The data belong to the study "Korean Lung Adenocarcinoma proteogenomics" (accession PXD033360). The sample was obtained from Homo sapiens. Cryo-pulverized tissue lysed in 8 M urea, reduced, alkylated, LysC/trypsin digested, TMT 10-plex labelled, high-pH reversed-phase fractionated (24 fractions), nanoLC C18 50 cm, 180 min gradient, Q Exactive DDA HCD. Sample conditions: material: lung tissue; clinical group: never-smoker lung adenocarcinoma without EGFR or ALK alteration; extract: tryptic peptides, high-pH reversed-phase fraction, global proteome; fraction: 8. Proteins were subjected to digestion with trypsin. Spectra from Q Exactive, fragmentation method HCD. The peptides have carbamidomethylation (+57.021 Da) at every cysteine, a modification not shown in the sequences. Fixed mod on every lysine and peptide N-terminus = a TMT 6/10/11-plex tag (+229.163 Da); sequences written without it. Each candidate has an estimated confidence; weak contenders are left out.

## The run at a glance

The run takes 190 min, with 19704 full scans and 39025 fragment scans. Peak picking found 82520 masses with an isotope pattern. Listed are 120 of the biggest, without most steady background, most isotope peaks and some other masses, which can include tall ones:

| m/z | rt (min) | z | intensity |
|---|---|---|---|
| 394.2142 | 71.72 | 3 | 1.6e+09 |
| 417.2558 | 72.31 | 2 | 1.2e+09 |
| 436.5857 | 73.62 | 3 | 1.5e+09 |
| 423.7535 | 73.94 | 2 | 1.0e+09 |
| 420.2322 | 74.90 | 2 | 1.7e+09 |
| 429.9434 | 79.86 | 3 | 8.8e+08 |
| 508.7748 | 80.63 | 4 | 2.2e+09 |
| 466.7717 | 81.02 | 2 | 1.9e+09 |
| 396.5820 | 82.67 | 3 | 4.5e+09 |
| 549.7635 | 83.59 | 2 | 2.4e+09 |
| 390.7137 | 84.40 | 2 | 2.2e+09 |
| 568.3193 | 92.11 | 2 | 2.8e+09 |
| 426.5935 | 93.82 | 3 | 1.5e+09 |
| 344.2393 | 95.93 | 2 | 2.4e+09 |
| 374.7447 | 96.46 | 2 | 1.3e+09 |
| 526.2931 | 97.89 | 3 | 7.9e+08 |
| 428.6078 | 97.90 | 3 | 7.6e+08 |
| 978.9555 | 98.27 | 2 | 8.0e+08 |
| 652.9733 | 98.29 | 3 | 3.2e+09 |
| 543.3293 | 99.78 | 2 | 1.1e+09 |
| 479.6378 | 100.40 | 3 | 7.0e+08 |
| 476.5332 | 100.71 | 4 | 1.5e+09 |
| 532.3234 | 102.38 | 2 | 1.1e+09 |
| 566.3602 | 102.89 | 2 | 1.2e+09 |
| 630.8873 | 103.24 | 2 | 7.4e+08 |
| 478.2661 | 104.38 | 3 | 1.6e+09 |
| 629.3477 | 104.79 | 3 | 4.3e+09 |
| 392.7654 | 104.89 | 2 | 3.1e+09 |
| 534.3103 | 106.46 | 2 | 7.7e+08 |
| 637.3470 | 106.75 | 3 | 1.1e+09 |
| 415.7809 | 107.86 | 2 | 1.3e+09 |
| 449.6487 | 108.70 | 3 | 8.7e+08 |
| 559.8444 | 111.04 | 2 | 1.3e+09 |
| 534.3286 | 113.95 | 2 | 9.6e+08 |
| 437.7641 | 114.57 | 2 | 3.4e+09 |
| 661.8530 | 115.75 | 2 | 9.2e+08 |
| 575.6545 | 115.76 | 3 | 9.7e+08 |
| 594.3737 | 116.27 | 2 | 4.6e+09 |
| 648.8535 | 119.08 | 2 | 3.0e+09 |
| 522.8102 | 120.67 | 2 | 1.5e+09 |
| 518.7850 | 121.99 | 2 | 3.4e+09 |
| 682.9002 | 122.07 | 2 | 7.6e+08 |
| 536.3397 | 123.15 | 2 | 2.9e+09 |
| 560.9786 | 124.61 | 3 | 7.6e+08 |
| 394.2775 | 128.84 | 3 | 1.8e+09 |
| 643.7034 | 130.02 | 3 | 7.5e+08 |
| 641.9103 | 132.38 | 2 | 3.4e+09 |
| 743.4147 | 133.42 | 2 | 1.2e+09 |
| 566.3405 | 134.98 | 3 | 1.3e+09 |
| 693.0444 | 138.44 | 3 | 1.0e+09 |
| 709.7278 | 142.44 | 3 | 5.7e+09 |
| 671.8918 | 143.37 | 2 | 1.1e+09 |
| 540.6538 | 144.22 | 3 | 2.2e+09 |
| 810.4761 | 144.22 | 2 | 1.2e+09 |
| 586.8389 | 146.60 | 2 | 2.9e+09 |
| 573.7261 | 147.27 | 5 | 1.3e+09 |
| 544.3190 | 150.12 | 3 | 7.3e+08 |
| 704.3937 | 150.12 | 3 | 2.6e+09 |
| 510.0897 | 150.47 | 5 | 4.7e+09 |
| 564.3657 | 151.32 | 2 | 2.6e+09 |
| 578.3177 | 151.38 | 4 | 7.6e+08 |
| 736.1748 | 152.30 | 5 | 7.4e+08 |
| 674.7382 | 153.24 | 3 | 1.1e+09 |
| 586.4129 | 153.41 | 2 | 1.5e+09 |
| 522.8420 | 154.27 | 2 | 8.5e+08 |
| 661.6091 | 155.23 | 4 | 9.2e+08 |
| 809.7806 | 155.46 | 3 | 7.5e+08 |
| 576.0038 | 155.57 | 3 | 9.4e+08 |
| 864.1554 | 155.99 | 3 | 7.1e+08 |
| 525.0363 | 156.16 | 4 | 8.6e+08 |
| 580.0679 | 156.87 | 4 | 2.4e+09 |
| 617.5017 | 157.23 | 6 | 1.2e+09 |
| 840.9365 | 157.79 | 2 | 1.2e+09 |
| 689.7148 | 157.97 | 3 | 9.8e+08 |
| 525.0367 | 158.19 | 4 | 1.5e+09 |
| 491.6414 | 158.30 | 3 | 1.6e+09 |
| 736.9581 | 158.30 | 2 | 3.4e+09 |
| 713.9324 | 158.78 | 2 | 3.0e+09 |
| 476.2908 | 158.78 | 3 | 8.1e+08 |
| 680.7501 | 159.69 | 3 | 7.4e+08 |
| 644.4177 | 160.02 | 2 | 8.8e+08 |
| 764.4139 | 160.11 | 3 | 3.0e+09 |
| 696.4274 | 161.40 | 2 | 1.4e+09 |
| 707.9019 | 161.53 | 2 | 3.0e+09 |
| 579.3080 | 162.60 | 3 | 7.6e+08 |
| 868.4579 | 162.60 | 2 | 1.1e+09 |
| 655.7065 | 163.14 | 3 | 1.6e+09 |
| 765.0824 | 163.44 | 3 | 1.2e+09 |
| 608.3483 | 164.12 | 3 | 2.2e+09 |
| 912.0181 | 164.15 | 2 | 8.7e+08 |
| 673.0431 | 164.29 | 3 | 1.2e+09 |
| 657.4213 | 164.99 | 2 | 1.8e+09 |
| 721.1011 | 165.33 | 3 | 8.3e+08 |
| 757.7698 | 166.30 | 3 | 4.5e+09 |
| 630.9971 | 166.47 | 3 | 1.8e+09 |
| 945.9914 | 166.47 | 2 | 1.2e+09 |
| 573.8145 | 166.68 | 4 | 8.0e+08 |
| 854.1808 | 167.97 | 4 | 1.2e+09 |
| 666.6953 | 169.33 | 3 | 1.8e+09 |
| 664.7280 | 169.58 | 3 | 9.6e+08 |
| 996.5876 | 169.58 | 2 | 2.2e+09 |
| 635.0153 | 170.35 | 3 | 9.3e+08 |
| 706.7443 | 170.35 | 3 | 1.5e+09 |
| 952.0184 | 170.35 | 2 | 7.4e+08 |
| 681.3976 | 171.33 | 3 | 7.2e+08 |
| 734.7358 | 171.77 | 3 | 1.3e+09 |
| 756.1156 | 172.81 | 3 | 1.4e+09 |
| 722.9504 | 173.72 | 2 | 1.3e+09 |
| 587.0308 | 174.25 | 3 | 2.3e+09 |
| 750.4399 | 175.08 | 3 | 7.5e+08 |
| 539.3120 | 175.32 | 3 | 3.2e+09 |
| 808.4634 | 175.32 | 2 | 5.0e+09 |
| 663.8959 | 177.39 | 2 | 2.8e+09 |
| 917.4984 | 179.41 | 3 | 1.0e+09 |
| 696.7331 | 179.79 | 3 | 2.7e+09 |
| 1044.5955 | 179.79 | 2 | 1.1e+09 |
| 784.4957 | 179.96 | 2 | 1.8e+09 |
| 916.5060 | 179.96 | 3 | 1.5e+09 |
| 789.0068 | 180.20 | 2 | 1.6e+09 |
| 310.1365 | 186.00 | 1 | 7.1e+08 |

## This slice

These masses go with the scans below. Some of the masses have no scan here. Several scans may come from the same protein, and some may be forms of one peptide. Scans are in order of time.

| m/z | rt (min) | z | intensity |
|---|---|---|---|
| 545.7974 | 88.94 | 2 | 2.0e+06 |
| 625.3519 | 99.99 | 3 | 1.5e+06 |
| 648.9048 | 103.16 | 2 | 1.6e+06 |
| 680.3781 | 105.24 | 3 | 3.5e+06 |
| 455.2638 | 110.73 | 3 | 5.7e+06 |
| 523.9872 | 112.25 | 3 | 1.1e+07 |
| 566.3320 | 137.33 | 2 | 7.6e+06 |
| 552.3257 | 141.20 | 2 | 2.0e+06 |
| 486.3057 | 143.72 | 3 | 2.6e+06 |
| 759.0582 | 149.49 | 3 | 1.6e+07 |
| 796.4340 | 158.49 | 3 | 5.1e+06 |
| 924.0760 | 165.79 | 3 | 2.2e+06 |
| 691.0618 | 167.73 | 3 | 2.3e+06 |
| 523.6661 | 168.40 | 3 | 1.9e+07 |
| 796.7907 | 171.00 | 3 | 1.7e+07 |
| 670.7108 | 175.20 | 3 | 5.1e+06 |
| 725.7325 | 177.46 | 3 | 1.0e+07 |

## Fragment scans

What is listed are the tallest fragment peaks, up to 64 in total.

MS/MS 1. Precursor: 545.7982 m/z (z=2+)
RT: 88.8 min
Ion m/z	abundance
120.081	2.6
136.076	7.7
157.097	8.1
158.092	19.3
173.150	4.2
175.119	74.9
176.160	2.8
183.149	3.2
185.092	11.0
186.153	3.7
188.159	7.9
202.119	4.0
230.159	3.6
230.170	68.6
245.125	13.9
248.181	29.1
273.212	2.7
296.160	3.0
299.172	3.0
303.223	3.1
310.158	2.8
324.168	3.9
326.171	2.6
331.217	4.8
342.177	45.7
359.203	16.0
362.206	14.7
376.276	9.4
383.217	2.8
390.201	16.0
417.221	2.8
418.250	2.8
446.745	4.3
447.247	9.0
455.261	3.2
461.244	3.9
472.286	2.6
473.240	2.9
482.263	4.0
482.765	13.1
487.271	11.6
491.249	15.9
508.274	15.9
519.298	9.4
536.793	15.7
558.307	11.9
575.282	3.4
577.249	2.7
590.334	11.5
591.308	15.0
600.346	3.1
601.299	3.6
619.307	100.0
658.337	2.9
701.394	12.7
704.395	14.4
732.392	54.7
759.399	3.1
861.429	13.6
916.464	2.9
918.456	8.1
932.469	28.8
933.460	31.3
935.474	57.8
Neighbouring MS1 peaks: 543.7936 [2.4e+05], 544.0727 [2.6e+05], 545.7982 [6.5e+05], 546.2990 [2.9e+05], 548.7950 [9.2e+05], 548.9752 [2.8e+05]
Interpreted peaks: y1 at 175.119, y3 at 359.203, y4 at 472.286, y5 at 600.346, y6 at 701.394, b1 at 390.201, b2 at 491.249, b3 at 619.307, b4 at 732.392, y1-NH3 at 158.092, y2-NH3 at 245.125, y3-NH3 at 342.177, y4-NH3 at 455.261, b2-H2O at 473.240, b3-H2O at 601.299, a1 at 362.206, a3 at 591.308, a4 at 704.395, p-H2O++ at 536.793, int. PS-CO at 157.097, int. PS at 185.092, cleaved tag at 230.170
Ranking:
1. CTQLPSR (99%)

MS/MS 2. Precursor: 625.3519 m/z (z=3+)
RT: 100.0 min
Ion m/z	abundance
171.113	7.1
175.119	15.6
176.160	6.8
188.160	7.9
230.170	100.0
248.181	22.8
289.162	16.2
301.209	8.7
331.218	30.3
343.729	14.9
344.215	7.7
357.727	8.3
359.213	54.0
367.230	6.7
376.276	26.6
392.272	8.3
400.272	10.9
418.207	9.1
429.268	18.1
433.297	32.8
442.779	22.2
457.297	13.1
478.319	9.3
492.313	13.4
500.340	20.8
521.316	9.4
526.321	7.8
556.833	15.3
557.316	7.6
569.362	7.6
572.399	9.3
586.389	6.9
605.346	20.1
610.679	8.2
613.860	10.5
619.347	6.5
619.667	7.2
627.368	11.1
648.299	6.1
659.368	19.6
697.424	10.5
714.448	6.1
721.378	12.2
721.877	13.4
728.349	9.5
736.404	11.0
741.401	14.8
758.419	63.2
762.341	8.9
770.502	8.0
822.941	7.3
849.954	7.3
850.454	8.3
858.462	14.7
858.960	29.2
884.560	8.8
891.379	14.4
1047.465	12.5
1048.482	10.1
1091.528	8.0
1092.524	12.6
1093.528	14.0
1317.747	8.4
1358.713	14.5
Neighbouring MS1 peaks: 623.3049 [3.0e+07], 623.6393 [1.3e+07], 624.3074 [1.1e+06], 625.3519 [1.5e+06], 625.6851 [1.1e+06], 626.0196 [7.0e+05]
Interpreted peaks: y1 at 376.276, y2 at 433.297, y4 at 605.346, y11++ at 659.368, y13++ at 758.419, b1 at 359.213, b3 at 557.316, b5 at 741.401, b12++ at 721.378, a1 at 331.218, p-H2O+++ at 619.347, cleaved tag at 230.170, b12++ isotope at 721.877
Ranking:
1. EPTPSLTASRGDGK (90%)

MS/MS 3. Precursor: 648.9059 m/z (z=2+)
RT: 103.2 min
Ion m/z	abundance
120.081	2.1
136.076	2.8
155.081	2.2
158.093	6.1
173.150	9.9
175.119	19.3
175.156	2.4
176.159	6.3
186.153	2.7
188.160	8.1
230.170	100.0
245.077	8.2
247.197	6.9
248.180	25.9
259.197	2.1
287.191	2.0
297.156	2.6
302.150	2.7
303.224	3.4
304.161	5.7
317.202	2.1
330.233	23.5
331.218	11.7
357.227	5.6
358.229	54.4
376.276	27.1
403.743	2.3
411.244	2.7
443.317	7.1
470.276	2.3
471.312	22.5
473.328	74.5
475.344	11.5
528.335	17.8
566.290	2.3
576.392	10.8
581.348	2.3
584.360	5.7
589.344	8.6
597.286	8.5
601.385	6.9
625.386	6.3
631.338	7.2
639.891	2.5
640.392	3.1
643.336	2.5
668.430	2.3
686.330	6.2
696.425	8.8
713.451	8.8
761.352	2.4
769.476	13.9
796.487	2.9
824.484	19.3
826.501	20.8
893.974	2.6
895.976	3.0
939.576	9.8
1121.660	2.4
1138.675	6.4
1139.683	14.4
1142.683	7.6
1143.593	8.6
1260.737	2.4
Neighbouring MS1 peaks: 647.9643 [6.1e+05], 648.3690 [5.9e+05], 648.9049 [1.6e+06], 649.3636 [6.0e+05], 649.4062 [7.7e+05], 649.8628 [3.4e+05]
Interpreted peaks: y1 at 376.276, y2 at 473.328, y3 at 601.385, y5 at 769.476, y6 at 826.501, y7 at 939.576, b1 at 358.229, b2 at 471.312, b3 at 528.335, b4 at 625.386, b5 at 696.425, b6 at 824.484, y3-NH3 at 584.360, a1 at 330.233, a2 at 443.317, a5 at 668.430, a6 at 796.487, p-NH3++ at 640.392, int. GP at 155.081, int. PAQ at 297.156, cleaved tag at 230.170
Ranking:
1. QLGPAQPK (99%)

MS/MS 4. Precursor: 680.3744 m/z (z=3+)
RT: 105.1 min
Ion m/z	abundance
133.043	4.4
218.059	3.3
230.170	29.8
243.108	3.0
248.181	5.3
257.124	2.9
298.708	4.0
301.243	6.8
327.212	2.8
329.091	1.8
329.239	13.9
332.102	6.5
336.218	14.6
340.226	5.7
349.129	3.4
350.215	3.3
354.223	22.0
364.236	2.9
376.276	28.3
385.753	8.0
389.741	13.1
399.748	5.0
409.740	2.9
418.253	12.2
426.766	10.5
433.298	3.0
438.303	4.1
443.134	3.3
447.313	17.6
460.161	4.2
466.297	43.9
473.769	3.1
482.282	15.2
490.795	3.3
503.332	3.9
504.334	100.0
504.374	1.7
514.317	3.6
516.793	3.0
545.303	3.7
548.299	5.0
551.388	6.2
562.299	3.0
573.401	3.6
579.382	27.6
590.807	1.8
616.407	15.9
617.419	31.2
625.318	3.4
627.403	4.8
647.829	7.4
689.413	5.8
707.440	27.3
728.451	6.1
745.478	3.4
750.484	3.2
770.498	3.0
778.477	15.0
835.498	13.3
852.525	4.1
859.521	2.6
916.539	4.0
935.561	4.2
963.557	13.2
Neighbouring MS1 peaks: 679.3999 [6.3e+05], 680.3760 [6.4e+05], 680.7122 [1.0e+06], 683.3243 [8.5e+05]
Interpreted peaks: y1 at 376.276, y2 at 447.313, y3 at 504.334, y4 at 617.419, y5 at 745.478, y6 at 859.521, y7 at 916.539, b1 at 329.239, b2 at 466.297, b3 at 579.382, b4 at 707.440, b4++ at 354.223, b5 at 778.477, b5++ at 389.741, b6 at 835.498, b6++ at 418.253, b7 at 963.557, b7++ at 482.282, b8++ at 562.299, b9++ at 590.807, b10++ at 647.829, y5-NH3 at 728.451, b6-NH3++ at 409.740, b7-NH3++ at 473.769, a1 at 301.243, a2 at 438.303, a3 at 551.388, a5 at 750.484, a7 at 935.561, int. CG at 218.059, int. NQ at 243.108, int. QAG at 257.124, int. CGN at 332.102, int. QCGN at 460.161, imm(C(cam)) at 133.043, cleaved tag at 230.170
Ranking:
1. VHIQAGQCGNQIGAK (45%)
2. VHLQAGQCGNQIGAK (45%)

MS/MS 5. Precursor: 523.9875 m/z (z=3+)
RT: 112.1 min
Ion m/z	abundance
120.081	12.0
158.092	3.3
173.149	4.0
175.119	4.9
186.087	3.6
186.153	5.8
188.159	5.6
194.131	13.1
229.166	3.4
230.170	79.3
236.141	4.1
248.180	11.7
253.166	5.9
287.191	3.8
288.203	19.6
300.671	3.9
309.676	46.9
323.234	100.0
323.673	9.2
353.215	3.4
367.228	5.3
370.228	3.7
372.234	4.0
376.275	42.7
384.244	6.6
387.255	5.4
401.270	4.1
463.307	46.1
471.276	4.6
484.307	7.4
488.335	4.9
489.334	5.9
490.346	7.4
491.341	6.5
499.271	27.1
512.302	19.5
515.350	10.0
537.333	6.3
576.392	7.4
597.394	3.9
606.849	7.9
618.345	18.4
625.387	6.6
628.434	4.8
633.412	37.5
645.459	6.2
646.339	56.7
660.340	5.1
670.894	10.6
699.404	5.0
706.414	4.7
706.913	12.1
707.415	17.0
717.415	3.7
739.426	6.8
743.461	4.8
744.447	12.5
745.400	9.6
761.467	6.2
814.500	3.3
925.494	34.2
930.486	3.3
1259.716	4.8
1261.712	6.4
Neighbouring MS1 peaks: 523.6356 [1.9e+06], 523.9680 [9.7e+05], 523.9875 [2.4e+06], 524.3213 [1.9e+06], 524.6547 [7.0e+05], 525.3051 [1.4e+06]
Interpreted peaks: y1 at 376.275, y3 at 645.459, y3++ at 323.234, b2 at 384.244, b3 at 512.302, b4 at 625.387, b5 at 739.426, b7 at 925.494, y2-NH3 at 515.350, y3-NH3 at 628.434, y4-NH3 at 743.461, y4-NH3++ at 372.234, y5-NH3 at 814.500, a3 at 484.307, a4 at 597.394, cleaved tag at 230.170
Ranking:
1. PGQLNADLRK (99%)

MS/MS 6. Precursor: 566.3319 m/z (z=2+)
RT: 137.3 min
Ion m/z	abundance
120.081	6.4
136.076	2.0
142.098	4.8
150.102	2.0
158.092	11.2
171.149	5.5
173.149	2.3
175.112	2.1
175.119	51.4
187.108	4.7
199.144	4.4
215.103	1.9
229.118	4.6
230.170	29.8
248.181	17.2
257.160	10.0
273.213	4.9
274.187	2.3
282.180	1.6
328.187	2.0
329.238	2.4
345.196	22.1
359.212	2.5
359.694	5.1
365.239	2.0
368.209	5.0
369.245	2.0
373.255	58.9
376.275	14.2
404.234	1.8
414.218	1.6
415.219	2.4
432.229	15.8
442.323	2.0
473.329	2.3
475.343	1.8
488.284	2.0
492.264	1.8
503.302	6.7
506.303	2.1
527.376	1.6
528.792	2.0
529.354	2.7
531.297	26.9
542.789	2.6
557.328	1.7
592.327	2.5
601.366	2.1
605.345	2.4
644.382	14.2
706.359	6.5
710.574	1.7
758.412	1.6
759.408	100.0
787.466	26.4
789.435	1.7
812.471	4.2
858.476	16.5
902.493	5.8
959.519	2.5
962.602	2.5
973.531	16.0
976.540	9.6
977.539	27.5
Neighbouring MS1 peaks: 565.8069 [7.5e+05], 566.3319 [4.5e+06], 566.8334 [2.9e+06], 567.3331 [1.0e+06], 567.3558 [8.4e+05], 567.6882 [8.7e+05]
Interpreted peaks: y1 at 175.119, y2 at 274.187, y3 at 373.255, y4 at 488.284, y5 at 601.366, y7 at 787.466, b1 at 345.196, b2 at 432.229, b3 at 531.297, b4 at 644.382, b5 at 759.408, b6 at 858.476, y1-NH3 at 158.092, y2-NH3 at 257.160, b2-H2O at 414.218, a2 at 404.234, a3 at 503.302, p-H2O++ at 557.328, int. VV-CO at 171.149, int. SV at 187.108, int. VV at 199.144, int. DV at 215.103, int. LD at 229.118, int. VLD at 328.187, int. SVLD at 415.219, cleaved tag at 230.170
Ranking:
1. DSVLDVVR (99%)

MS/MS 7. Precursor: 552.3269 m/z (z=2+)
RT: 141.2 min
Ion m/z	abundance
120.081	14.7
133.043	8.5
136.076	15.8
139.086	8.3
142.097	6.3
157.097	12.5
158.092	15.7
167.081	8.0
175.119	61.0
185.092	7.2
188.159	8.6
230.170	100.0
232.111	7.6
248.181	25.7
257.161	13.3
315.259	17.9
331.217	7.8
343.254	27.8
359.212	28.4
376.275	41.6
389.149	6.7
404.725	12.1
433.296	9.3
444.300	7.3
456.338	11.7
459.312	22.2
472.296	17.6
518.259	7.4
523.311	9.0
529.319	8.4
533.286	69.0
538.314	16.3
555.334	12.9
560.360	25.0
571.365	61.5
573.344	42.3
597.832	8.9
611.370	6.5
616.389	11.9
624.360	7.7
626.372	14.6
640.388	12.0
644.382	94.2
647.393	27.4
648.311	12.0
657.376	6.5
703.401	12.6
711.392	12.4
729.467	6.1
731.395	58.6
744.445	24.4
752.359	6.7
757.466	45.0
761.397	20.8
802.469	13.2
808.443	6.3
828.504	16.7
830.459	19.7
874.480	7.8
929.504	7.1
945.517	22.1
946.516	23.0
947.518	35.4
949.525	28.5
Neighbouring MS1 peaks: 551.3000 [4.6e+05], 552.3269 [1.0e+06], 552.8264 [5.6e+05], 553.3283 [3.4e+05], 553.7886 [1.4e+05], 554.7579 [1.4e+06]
Interpreted peaks: y1 at 175.119, y4 at 533.286, y5 at 648.311, y6 at 761.397, b1 at 343.254, b2 at 456.338, b3 at 571.365, b4 at 731.395, b5 at 830.459, y1-NH3 at 158.092, y2-NH3 at 257.161, a1 at 315.259, a4 at 703.401, a5 at 802.469, int. LDC at 389.149, imm(C(cam)) at 133.043, cleaved tag at 230.170
Ranking:
1. LLDCVVR (50%)
2. IIDCVVR (50%)

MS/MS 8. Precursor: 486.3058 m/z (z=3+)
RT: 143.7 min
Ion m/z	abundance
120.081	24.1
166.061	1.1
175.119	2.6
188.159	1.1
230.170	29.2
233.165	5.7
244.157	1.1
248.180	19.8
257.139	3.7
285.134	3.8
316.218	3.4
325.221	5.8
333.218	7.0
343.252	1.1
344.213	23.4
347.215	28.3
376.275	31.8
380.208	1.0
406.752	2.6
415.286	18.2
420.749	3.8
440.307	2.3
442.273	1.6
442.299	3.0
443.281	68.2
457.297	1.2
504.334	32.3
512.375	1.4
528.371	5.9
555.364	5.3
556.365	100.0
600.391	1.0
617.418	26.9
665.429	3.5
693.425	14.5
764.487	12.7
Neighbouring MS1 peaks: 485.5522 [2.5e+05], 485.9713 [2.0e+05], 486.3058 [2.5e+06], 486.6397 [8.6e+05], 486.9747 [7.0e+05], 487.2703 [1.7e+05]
Interpreted peaks: y1 at 376.275, y2 at 504.334, y3 at 617.418, y4 at 764.487, b1 at 344.213, b2 at 443.281, b3 at 556.365, b4 at 693.425, b4++ at 347.215, b5++ at 420.749, y2-NH3++ at 244.157, y3-NH3 at 600.391, a1 at 316.218, a2 at 415.286, a3 at 528.371, a4 at 665.429, int. HF-CO at 257.139, int. HF at 285.134, imm(F) at 120.081, cleaved tag at 230.170
Ranking:
1. NVLHFLQK (99%)

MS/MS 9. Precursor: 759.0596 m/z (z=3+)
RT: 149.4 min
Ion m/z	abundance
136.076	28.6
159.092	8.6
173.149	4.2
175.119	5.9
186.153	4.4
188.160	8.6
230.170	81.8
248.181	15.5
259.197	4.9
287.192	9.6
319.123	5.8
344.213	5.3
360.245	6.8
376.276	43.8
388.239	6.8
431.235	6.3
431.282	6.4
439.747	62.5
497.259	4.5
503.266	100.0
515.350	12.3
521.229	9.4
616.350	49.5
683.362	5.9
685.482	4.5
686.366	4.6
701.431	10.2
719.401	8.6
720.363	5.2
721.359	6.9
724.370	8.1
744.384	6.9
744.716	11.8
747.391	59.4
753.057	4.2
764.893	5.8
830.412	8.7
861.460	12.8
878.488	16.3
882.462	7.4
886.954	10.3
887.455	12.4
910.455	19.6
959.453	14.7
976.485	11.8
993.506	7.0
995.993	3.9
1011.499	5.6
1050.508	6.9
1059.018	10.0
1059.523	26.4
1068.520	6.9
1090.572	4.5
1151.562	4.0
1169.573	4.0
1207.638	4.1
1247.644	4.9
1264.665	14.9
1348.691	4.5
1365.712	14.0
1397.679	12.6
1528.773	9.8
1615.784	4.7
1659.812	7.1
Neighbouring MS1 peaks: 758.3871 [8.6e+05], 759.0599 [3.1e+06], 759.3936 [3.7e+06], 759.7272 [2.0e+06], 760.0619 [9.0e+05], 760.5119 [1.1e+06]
Interpreted peaks: y1 at 376.276, y4 at 878.488, y4++ at 439.747, y5 at 993.506, y5++ at 497.259, y7 at 1207.638, y8 at 1264.665, y9 at 1365.712, y9++ at 683.362, y10 at 1528.773, y10++ at 764.893, y11 at 1659.812, y11++ at 830.412, y12++ at 886.954, b1 at 287.192, b2 at 388.239, b3 at 503.266, b4 at 616.350, b5 at 747.391, b6 at 910.455, b7 at 1011.499, b8 at 1068.520, b9 at 1169.573, b11 at 1397.679, y2-NH3 at 515.350, y3-NH3 at 701.431, y4-NH3 at 861.460, y4-NH3++ at 431.235, y5-NH3 at 976.485, y8-NH3 at 1247.644, y9-NH3 at 1348.691, b8-H2O at 1050.508, b9-H2O at 1151.562, a1 at 259.197, a2 at 360.245, a6 at 882.462, p-H2O+++ at 753.057, imm(Y) at 136.076, imm(W) at 159.092, cleaved tag at 230.170, y12++ isotope at 887.455
Ranking:
1. GTDIMYTGTLDCWRK (99%)

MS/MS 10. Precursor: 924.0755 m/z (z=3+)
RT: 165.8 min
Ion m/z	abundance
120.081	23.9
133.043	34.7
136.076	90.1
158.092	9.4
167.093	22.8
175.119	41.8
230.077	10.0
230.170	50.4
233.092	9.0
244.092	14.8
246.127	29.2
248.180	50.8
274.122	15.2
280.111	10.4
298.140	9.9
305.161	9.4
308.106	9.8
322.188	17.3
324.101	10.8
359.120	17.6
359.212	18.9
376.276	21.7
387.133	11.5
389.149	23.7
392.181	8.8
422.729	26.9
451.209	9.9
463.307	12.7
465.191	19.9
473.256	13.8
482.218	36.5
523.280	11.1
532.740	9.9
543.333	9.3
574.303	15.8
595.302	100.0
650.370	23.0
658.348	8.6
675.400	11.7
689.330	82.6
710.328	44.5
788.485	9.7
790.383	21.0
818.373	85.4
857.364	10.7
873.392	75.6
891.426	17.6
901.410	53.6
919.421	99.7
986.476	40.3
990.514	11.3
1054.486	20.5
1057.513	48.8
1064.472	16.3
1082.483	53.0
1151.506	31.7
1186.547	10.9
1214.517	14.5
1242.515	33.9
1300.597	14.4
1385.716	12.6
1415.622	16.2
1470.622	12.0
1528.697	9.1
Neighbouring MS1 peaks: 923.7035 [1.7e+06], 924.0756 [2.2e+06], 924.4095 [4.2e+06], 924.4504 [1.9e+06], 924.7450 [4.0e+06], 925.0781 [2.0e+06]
Interpreted peaks: y1 at 175.119, y2 at 322.188, y3 at 482.218, y4 at 595.302, y5 at 710.328, y6 at 873.392, y7 at 986.476, y8 at 1057.513, y9 at 1186.547, y10 at 1300.597, y11 at 1415.622, y12 at 1528.697, b1 at 359.212, b2 at 473.256, b3 at 574.303, b4 at 689.330, b5 at 818.373, b6 at 919.421, b7 at 1082.483, b8 at 1242.515, b10 at 1470.622, y1-NH3 at 158.092, y2-NH3 at 305.161, y3-NH3 at 465.191, b6-H2O at 901.410, b7-H2O at 1064.472, a5 at 790.383, a6 at 891.426, a7 at 1054.486, a8 at 1214.517, int. DN at 230.077, int. NE at 244.092, int. CI-CO at 246.127, int. CI at 274.122, int. CF-CO at 280.111, int. CF at 308.106, int. YC at 324.101, int. DNE at 359.120, int. CID at 389.149, int. LYD at 392.181, imm(F) at 120.081, imm(C(cam)) at 133.043, imm(Y) at 136.076, cleaved tag at 230.170
Ranking:
1. ENTDETYCIDNEALYDICFR (99%)

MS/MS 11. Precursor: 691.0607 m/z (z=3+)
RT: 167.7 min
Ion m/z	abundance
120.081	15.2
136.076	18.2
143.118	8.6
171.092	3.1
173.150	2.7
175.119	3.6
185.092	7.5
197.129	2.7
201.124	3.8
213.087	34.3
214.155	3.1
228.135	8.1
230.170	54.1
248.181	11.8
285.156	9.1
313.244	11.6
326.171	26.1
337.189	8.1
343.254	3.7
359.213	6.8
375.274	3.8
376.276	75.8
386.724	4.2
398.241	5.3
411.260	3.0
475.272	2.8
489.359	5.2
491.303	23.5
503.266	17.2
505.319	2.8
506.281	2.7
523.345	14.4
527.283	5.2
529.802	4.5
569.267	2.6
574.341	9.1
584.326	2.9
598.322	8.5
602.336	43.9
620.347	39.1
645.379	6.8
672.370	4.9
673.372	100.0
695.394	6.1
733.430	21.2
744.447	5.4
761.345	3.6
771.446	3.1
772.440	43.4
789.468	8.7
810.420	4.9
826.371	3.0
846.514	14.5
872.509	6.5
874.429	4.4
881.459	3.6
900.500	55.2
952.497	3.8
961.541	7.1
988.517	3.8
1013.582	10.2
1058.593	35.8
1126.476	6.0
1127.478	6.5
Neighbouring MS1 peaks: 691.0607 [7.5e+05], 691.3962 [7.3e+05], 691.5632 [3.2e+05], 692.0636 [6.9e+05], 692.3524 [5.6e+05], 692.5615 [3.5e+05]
Interpreted peaks: y1 at 376.276, y2 at 491.303, y3 at 620.347, y4 at 733.430, y5 at 846.514, y6 at 961.541, y7 at 1058.593, y7++ at 529.802, b1 at 359.213, b3 at 503.266, b4 at 602.336, b5 at 673.372, b6 at 772.440, b7 at 900.500, b8 at 1013.582, b4-H2O at 584.326, a3 at 475.272, a4 at 574.341, a5 at 645.379, a6 at 744.447, a7 at 872.509, int. PD-CO at 185.092, int. PD at 213.087, int. VQ at 228.135, int. IPD at 326.171, int. VAVQ at 398.241, cleaved tag at 230.170
Ranking:
1. EGSVAVQIPDLLEDK (99%)

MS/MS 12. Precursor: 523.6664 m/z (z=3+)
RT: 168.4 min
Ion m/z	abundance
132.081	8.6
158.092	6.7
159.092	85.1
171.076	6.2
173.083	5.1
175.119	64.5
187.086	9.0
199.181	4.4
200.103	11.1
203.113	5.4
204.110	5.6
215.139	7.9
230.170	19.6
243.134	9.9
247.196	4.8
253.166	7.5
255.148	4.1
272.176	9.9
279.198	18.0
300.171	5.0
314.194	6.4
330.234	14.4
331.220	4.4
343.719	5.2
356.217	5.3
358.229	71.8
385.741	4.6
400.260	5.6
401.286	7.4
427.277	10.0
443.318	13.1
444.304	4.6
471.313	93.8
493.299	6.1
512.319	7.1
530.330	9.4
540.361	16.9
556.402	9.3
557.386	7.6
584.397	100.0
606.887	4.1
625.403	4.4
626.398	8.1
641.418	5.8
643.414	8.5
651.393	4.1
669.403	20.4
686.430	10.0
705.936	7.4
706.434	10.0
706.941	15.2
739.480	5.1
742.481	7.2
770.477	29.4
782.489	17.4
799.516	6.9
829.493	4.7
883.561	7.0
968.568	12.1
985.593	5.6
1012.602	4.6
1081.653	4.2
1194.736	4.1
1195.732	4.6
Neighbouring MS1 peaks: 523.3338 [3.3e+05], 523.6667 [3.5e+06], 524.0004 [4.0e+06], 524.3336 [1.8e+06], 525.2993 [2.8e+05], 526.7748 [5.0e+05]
Interpreted peaks: y1 at 175.119, y2 at 331.220, y3 at 444.304, y4 at 557.386, y4++ at 279.198, y5 at 686.430, y5++ at 343.719, y6 at 799.516, y6++ at 400.260, y7 at 985.593, y7++ at 493.299, b1 at 358.229, b2 at 471.313, b3 at 584.397, b4 at 770.477, b5 at 883.561, b6 at 1012.602, y1-NH3 at 158.092, y2-NH3 at 314.194, y3-NH3 at 427.277, y4-NH3 at 540.361, y5-NH3 at 669.403, y6-NH3 at 782.489, y7-NH3 at 968.568, y8-NH3 at 1081.653, y9-NH3 at 1194.736, a1 at 330.234, a2 at 443.318, a3 at 556.402, a4 at 742.481, int. LE-CO at 215.139, int. LE at 243.134, int. LW-CO at 272.176, int. LW at 300.171, int. LEL at 356.217, int. ELLR at 512.319, imm(W) at 159.092, cleaved tag at 230.170, y9-NH3 isotope at 1195.732
Ranking:
1. QLLWLELLRR (99%)

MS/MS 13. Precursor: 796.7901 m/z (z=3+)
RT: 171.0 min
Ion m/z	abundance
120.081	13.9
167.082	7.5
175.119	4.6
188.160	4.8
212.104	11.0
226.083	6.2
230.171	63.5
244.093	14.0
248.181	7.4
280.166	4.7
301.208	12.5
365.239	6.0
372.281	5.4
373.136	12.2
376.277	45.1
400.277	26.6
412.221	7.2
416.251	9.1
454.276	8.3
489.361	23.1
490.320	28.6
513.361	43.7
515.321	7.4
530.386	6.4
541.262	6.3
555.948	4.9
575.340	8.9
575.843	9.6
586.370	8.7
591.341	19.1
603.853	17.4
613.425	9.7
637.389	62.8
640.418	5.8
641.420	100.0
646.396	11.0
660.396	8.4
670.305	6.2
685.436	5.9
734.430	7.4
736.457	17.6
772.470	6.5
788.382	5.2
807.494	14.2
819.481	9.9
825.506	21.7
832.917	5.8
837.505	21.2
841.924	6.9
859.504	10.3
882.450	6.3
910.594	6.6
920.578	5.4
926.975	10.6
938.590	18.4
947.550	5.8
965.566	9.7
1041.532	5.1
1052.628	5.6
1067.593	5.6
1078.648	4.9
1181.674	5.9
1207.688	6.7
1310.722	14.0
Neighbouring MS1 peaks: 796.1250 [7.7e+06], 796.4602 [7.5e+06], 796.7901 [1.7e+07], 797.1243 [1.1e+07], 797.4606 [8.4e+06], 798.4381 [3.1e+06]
Interpreted peaks: y1 at 376.277, y2 at 490.320, y3 at 637.389, y4 at 736.457, y5 at 837.505, y6 at 965.566, y7 at 1078.648, y8 at 1207.688, b1 at 301.208, b2 at 400.277, b3 at 513.361, b4 at 641.420, b6 at 825.506, b7 at 938.590, b8 at 1052.628, b9 at 1181.674, b10 at 1310.722, y6-H2O at 947.550, b6-H2O at 807.494, b7-H2O at 920.578, a2 at 372.281, a4 at 613.425, a7 at 910.594, int. NE-H2O at 226.083, int. NE at 244.093, int. NEE at 373.136, int. PSIN at 412.221, int. PSINE at 541.262, int. PSINEE at 670.305, imm(F) at 120.081, cleaved tag at 230.171
Ranking:
1. AVLQPSINEEIQTVFNK (99%)

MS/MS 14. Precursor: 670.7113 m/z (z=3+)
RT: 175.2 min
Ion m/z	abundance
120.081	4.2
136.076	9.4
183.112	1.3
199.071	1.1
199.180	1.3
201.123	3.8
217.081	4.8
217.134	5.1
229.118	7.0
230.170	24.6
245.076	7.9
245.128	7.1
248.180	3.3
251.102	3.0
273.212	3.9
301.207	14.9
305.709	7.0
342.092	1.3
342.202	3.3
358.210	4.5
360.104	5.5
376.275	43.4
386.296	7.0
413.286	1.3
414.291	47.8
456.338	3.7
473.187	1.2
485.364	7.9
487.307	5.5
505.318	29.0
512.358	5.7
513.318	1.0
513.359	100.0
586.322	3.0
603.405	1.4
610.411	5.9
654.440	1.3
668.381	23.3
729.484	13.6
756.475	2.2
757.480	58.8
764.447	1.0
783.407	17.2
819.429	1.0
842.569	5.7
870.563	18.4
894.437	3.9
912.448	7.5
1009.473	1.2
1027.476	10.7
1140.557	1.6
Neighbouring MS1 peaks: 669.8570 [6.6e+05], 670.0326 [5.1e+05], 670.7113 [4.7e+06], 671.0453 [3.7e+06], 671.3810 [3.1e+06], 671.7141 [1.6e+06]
Interpreted peaks: y1 at 376.275, y2 at 505.318, y3 at 668.381, y4 at 783.407, y5 at 912.448, y6 at 1027.476, y7 at 1140.557, b1 at 301.207, b2 at 414.291, b3 at 513.359, b4 at 610.411, b5 at 757.480, b6 at 870.563, y2-H2O at 487.307, y5-H2O at 894.437, y6-H2O at 1009.473, a1 at 273.212, a2 at 386.296, a3 at 485.364, a5 at 729.484, a6 at 842.569, int. LD-CO at 201.123, int. DE-CO at 217.081, int. PF-CO at 217.134, int. LD at 229.118, int. DE at 245.076, int. PF at 245.128, int. DED-H2O at 342.092, int. LLD at 342.202, int. PFL at 358.210, int. DED at 360.104, int. LDED at 473.187, int. PFLLD at 586.322, imm(F) at 120.081, imm(Y) at 136.076, cleaved tag at 230.170
Ranking:
1. ALVPFLLDEDYEK (99%)

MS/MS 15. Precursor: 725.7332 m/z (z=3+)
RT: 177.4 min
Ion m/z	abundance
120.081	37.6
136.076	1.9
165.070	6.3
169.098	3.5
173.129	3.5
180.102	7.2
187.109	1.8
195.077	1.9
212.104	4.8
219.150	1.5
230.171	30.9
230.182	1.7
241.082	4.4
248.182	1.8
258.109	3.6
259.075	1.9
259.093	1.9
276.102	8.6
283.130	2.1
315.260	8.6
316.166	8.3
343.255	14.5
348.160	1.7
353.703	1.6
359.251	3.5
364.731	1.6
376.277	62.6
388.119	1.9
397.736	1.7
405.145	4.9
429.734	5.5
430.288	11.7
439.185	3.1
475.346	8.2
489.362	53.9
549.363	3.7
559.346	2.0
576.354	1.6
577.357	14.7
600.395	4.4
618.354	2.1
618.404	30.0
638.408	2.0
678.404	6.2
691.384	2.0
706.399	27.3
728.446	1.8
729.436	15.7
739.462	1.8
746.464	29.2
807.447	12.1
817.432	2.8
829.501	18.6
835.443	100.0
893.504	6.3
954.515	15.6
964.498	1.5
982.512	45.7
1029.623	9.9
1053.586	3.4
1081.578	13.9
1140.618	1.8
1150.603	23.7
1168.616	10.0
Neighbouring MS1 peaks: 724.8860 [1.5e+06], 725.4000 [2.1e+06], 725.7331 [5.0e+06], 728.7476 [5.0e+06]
Interpreted peaks: y1 at 376.277, y2 at 489.362, y3 at 618.404, y4 at 746.464, y5 at 893.504, b1 at 343.255, b2 at 430.288, b3 at 577.357, b4 at 706.399, b5 at 835.443, b6 at 982.512, b7 at 1081.578, b8 at 1168.616, y1-NH3 at 359.251, y3-H2O at 600.395, y4-H2O at 728.446, y4-NH3 at 729.436, y4-H2O++ at 364.731, y5-CH4SO at 829.501, y7-CH4SO at 1029.623, b3-H2O at 559.346, b5-H2O at 817.432, b6-H2O at 964.498, b8-H2O at 1150.603, a1 at 315.260, a3 at 549.363, a4 at 678.404, a5 at 807.447, a6 at 954.515, a7 at 1053.586, a8 at 1140.618, int. VS-H2O at 169.098, int. VS at 187.109, int. EE-H2O at 241.082, int. QE at 258.109, int. EE at 259.093, int. M(ox)Q at 276.102, int. SLM(ox) at 348.160, int. M(ox)QE at 405.145, imm(F) at 120.081, cleaved tag at 230.171
Ranking:
1. ISFEEFVSLM(ox)QELK with an M+1 precursor (99%)

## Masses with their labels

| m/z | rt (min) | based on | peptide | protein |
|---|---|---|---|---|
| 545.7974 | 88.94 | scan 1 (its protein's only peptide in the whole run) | CTQLPSR | NOTCH3 (rests on one peptide) |
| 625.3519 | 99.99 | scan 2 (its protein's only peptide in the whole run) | EPTPSLTASRGDGK | MISP3 (rests on one peptide) |
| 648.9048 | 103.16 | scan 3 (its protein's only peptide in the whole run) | QLGPAQPK | CDC42EP5 (rests on one peptide) |
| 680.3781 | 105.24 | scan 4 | VHIQAGQCGNQIGAK (I or L uncertain) | TUBB (or a close relative) |
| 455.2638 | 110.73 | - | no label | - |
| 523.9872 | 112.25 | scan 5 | PGQLNADLRK | TUBB (or a close relative) |
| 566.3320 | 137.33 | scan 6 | DSVLDVVR | TUBB (or a close relative) |
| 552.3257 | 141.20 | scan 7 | LLDCVVR (I or L uncertain) | SLC25A5 (or a close relative) |
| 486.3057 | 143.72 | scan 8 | NVLHFLQK | THADA |
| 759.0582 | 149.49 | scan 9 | GTDIMYTGTLDCWRK | SLC25A5 |
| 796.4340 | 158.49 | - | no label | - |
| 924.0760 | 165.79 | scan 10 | ENTDETYCIDNEALYDICFR | TUBB (or a close relative) |
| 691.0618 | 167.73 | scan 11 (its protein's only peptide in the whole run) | EGSVAVQIPDLLEDK | MAP4 (rests on one peptide) |
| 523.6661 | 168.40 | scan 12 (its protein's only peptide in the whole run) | QLLWLELLRR | PRODH (rests on one peptide) |
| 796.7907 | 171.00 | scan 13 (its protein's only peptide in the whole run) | AVLQPSINEEIQTVFNK | DNTTIP1 (rests on one peptide) |
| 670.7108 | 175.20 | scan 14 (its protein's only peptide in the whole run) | ALVPFLLDEDYEK | STAP2 (rests on one peptide) |
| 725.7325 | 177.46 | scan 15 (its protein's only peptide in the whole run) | ISFEEFVSLM(ox)QELK with an M+1 precursor | PLS1 (rests on one peptide) |

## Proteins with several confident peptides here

- Scans 4, 5, 6 and 10: 4 peptides of Tubulin beta chain (TUBB, P07437). These scans cover residues 5-19, 114-121, 194-213 and 243-252 of its 444 residues. Each could also come from a close relative.
- Scans 7 and 9: 2 peptides of ADP/ATP translocase 2 (SLC25A5, P05141). These scans cover residues 54-60 and 246-260 of its 298 residues. 1 of the peptides could also come from a close relative.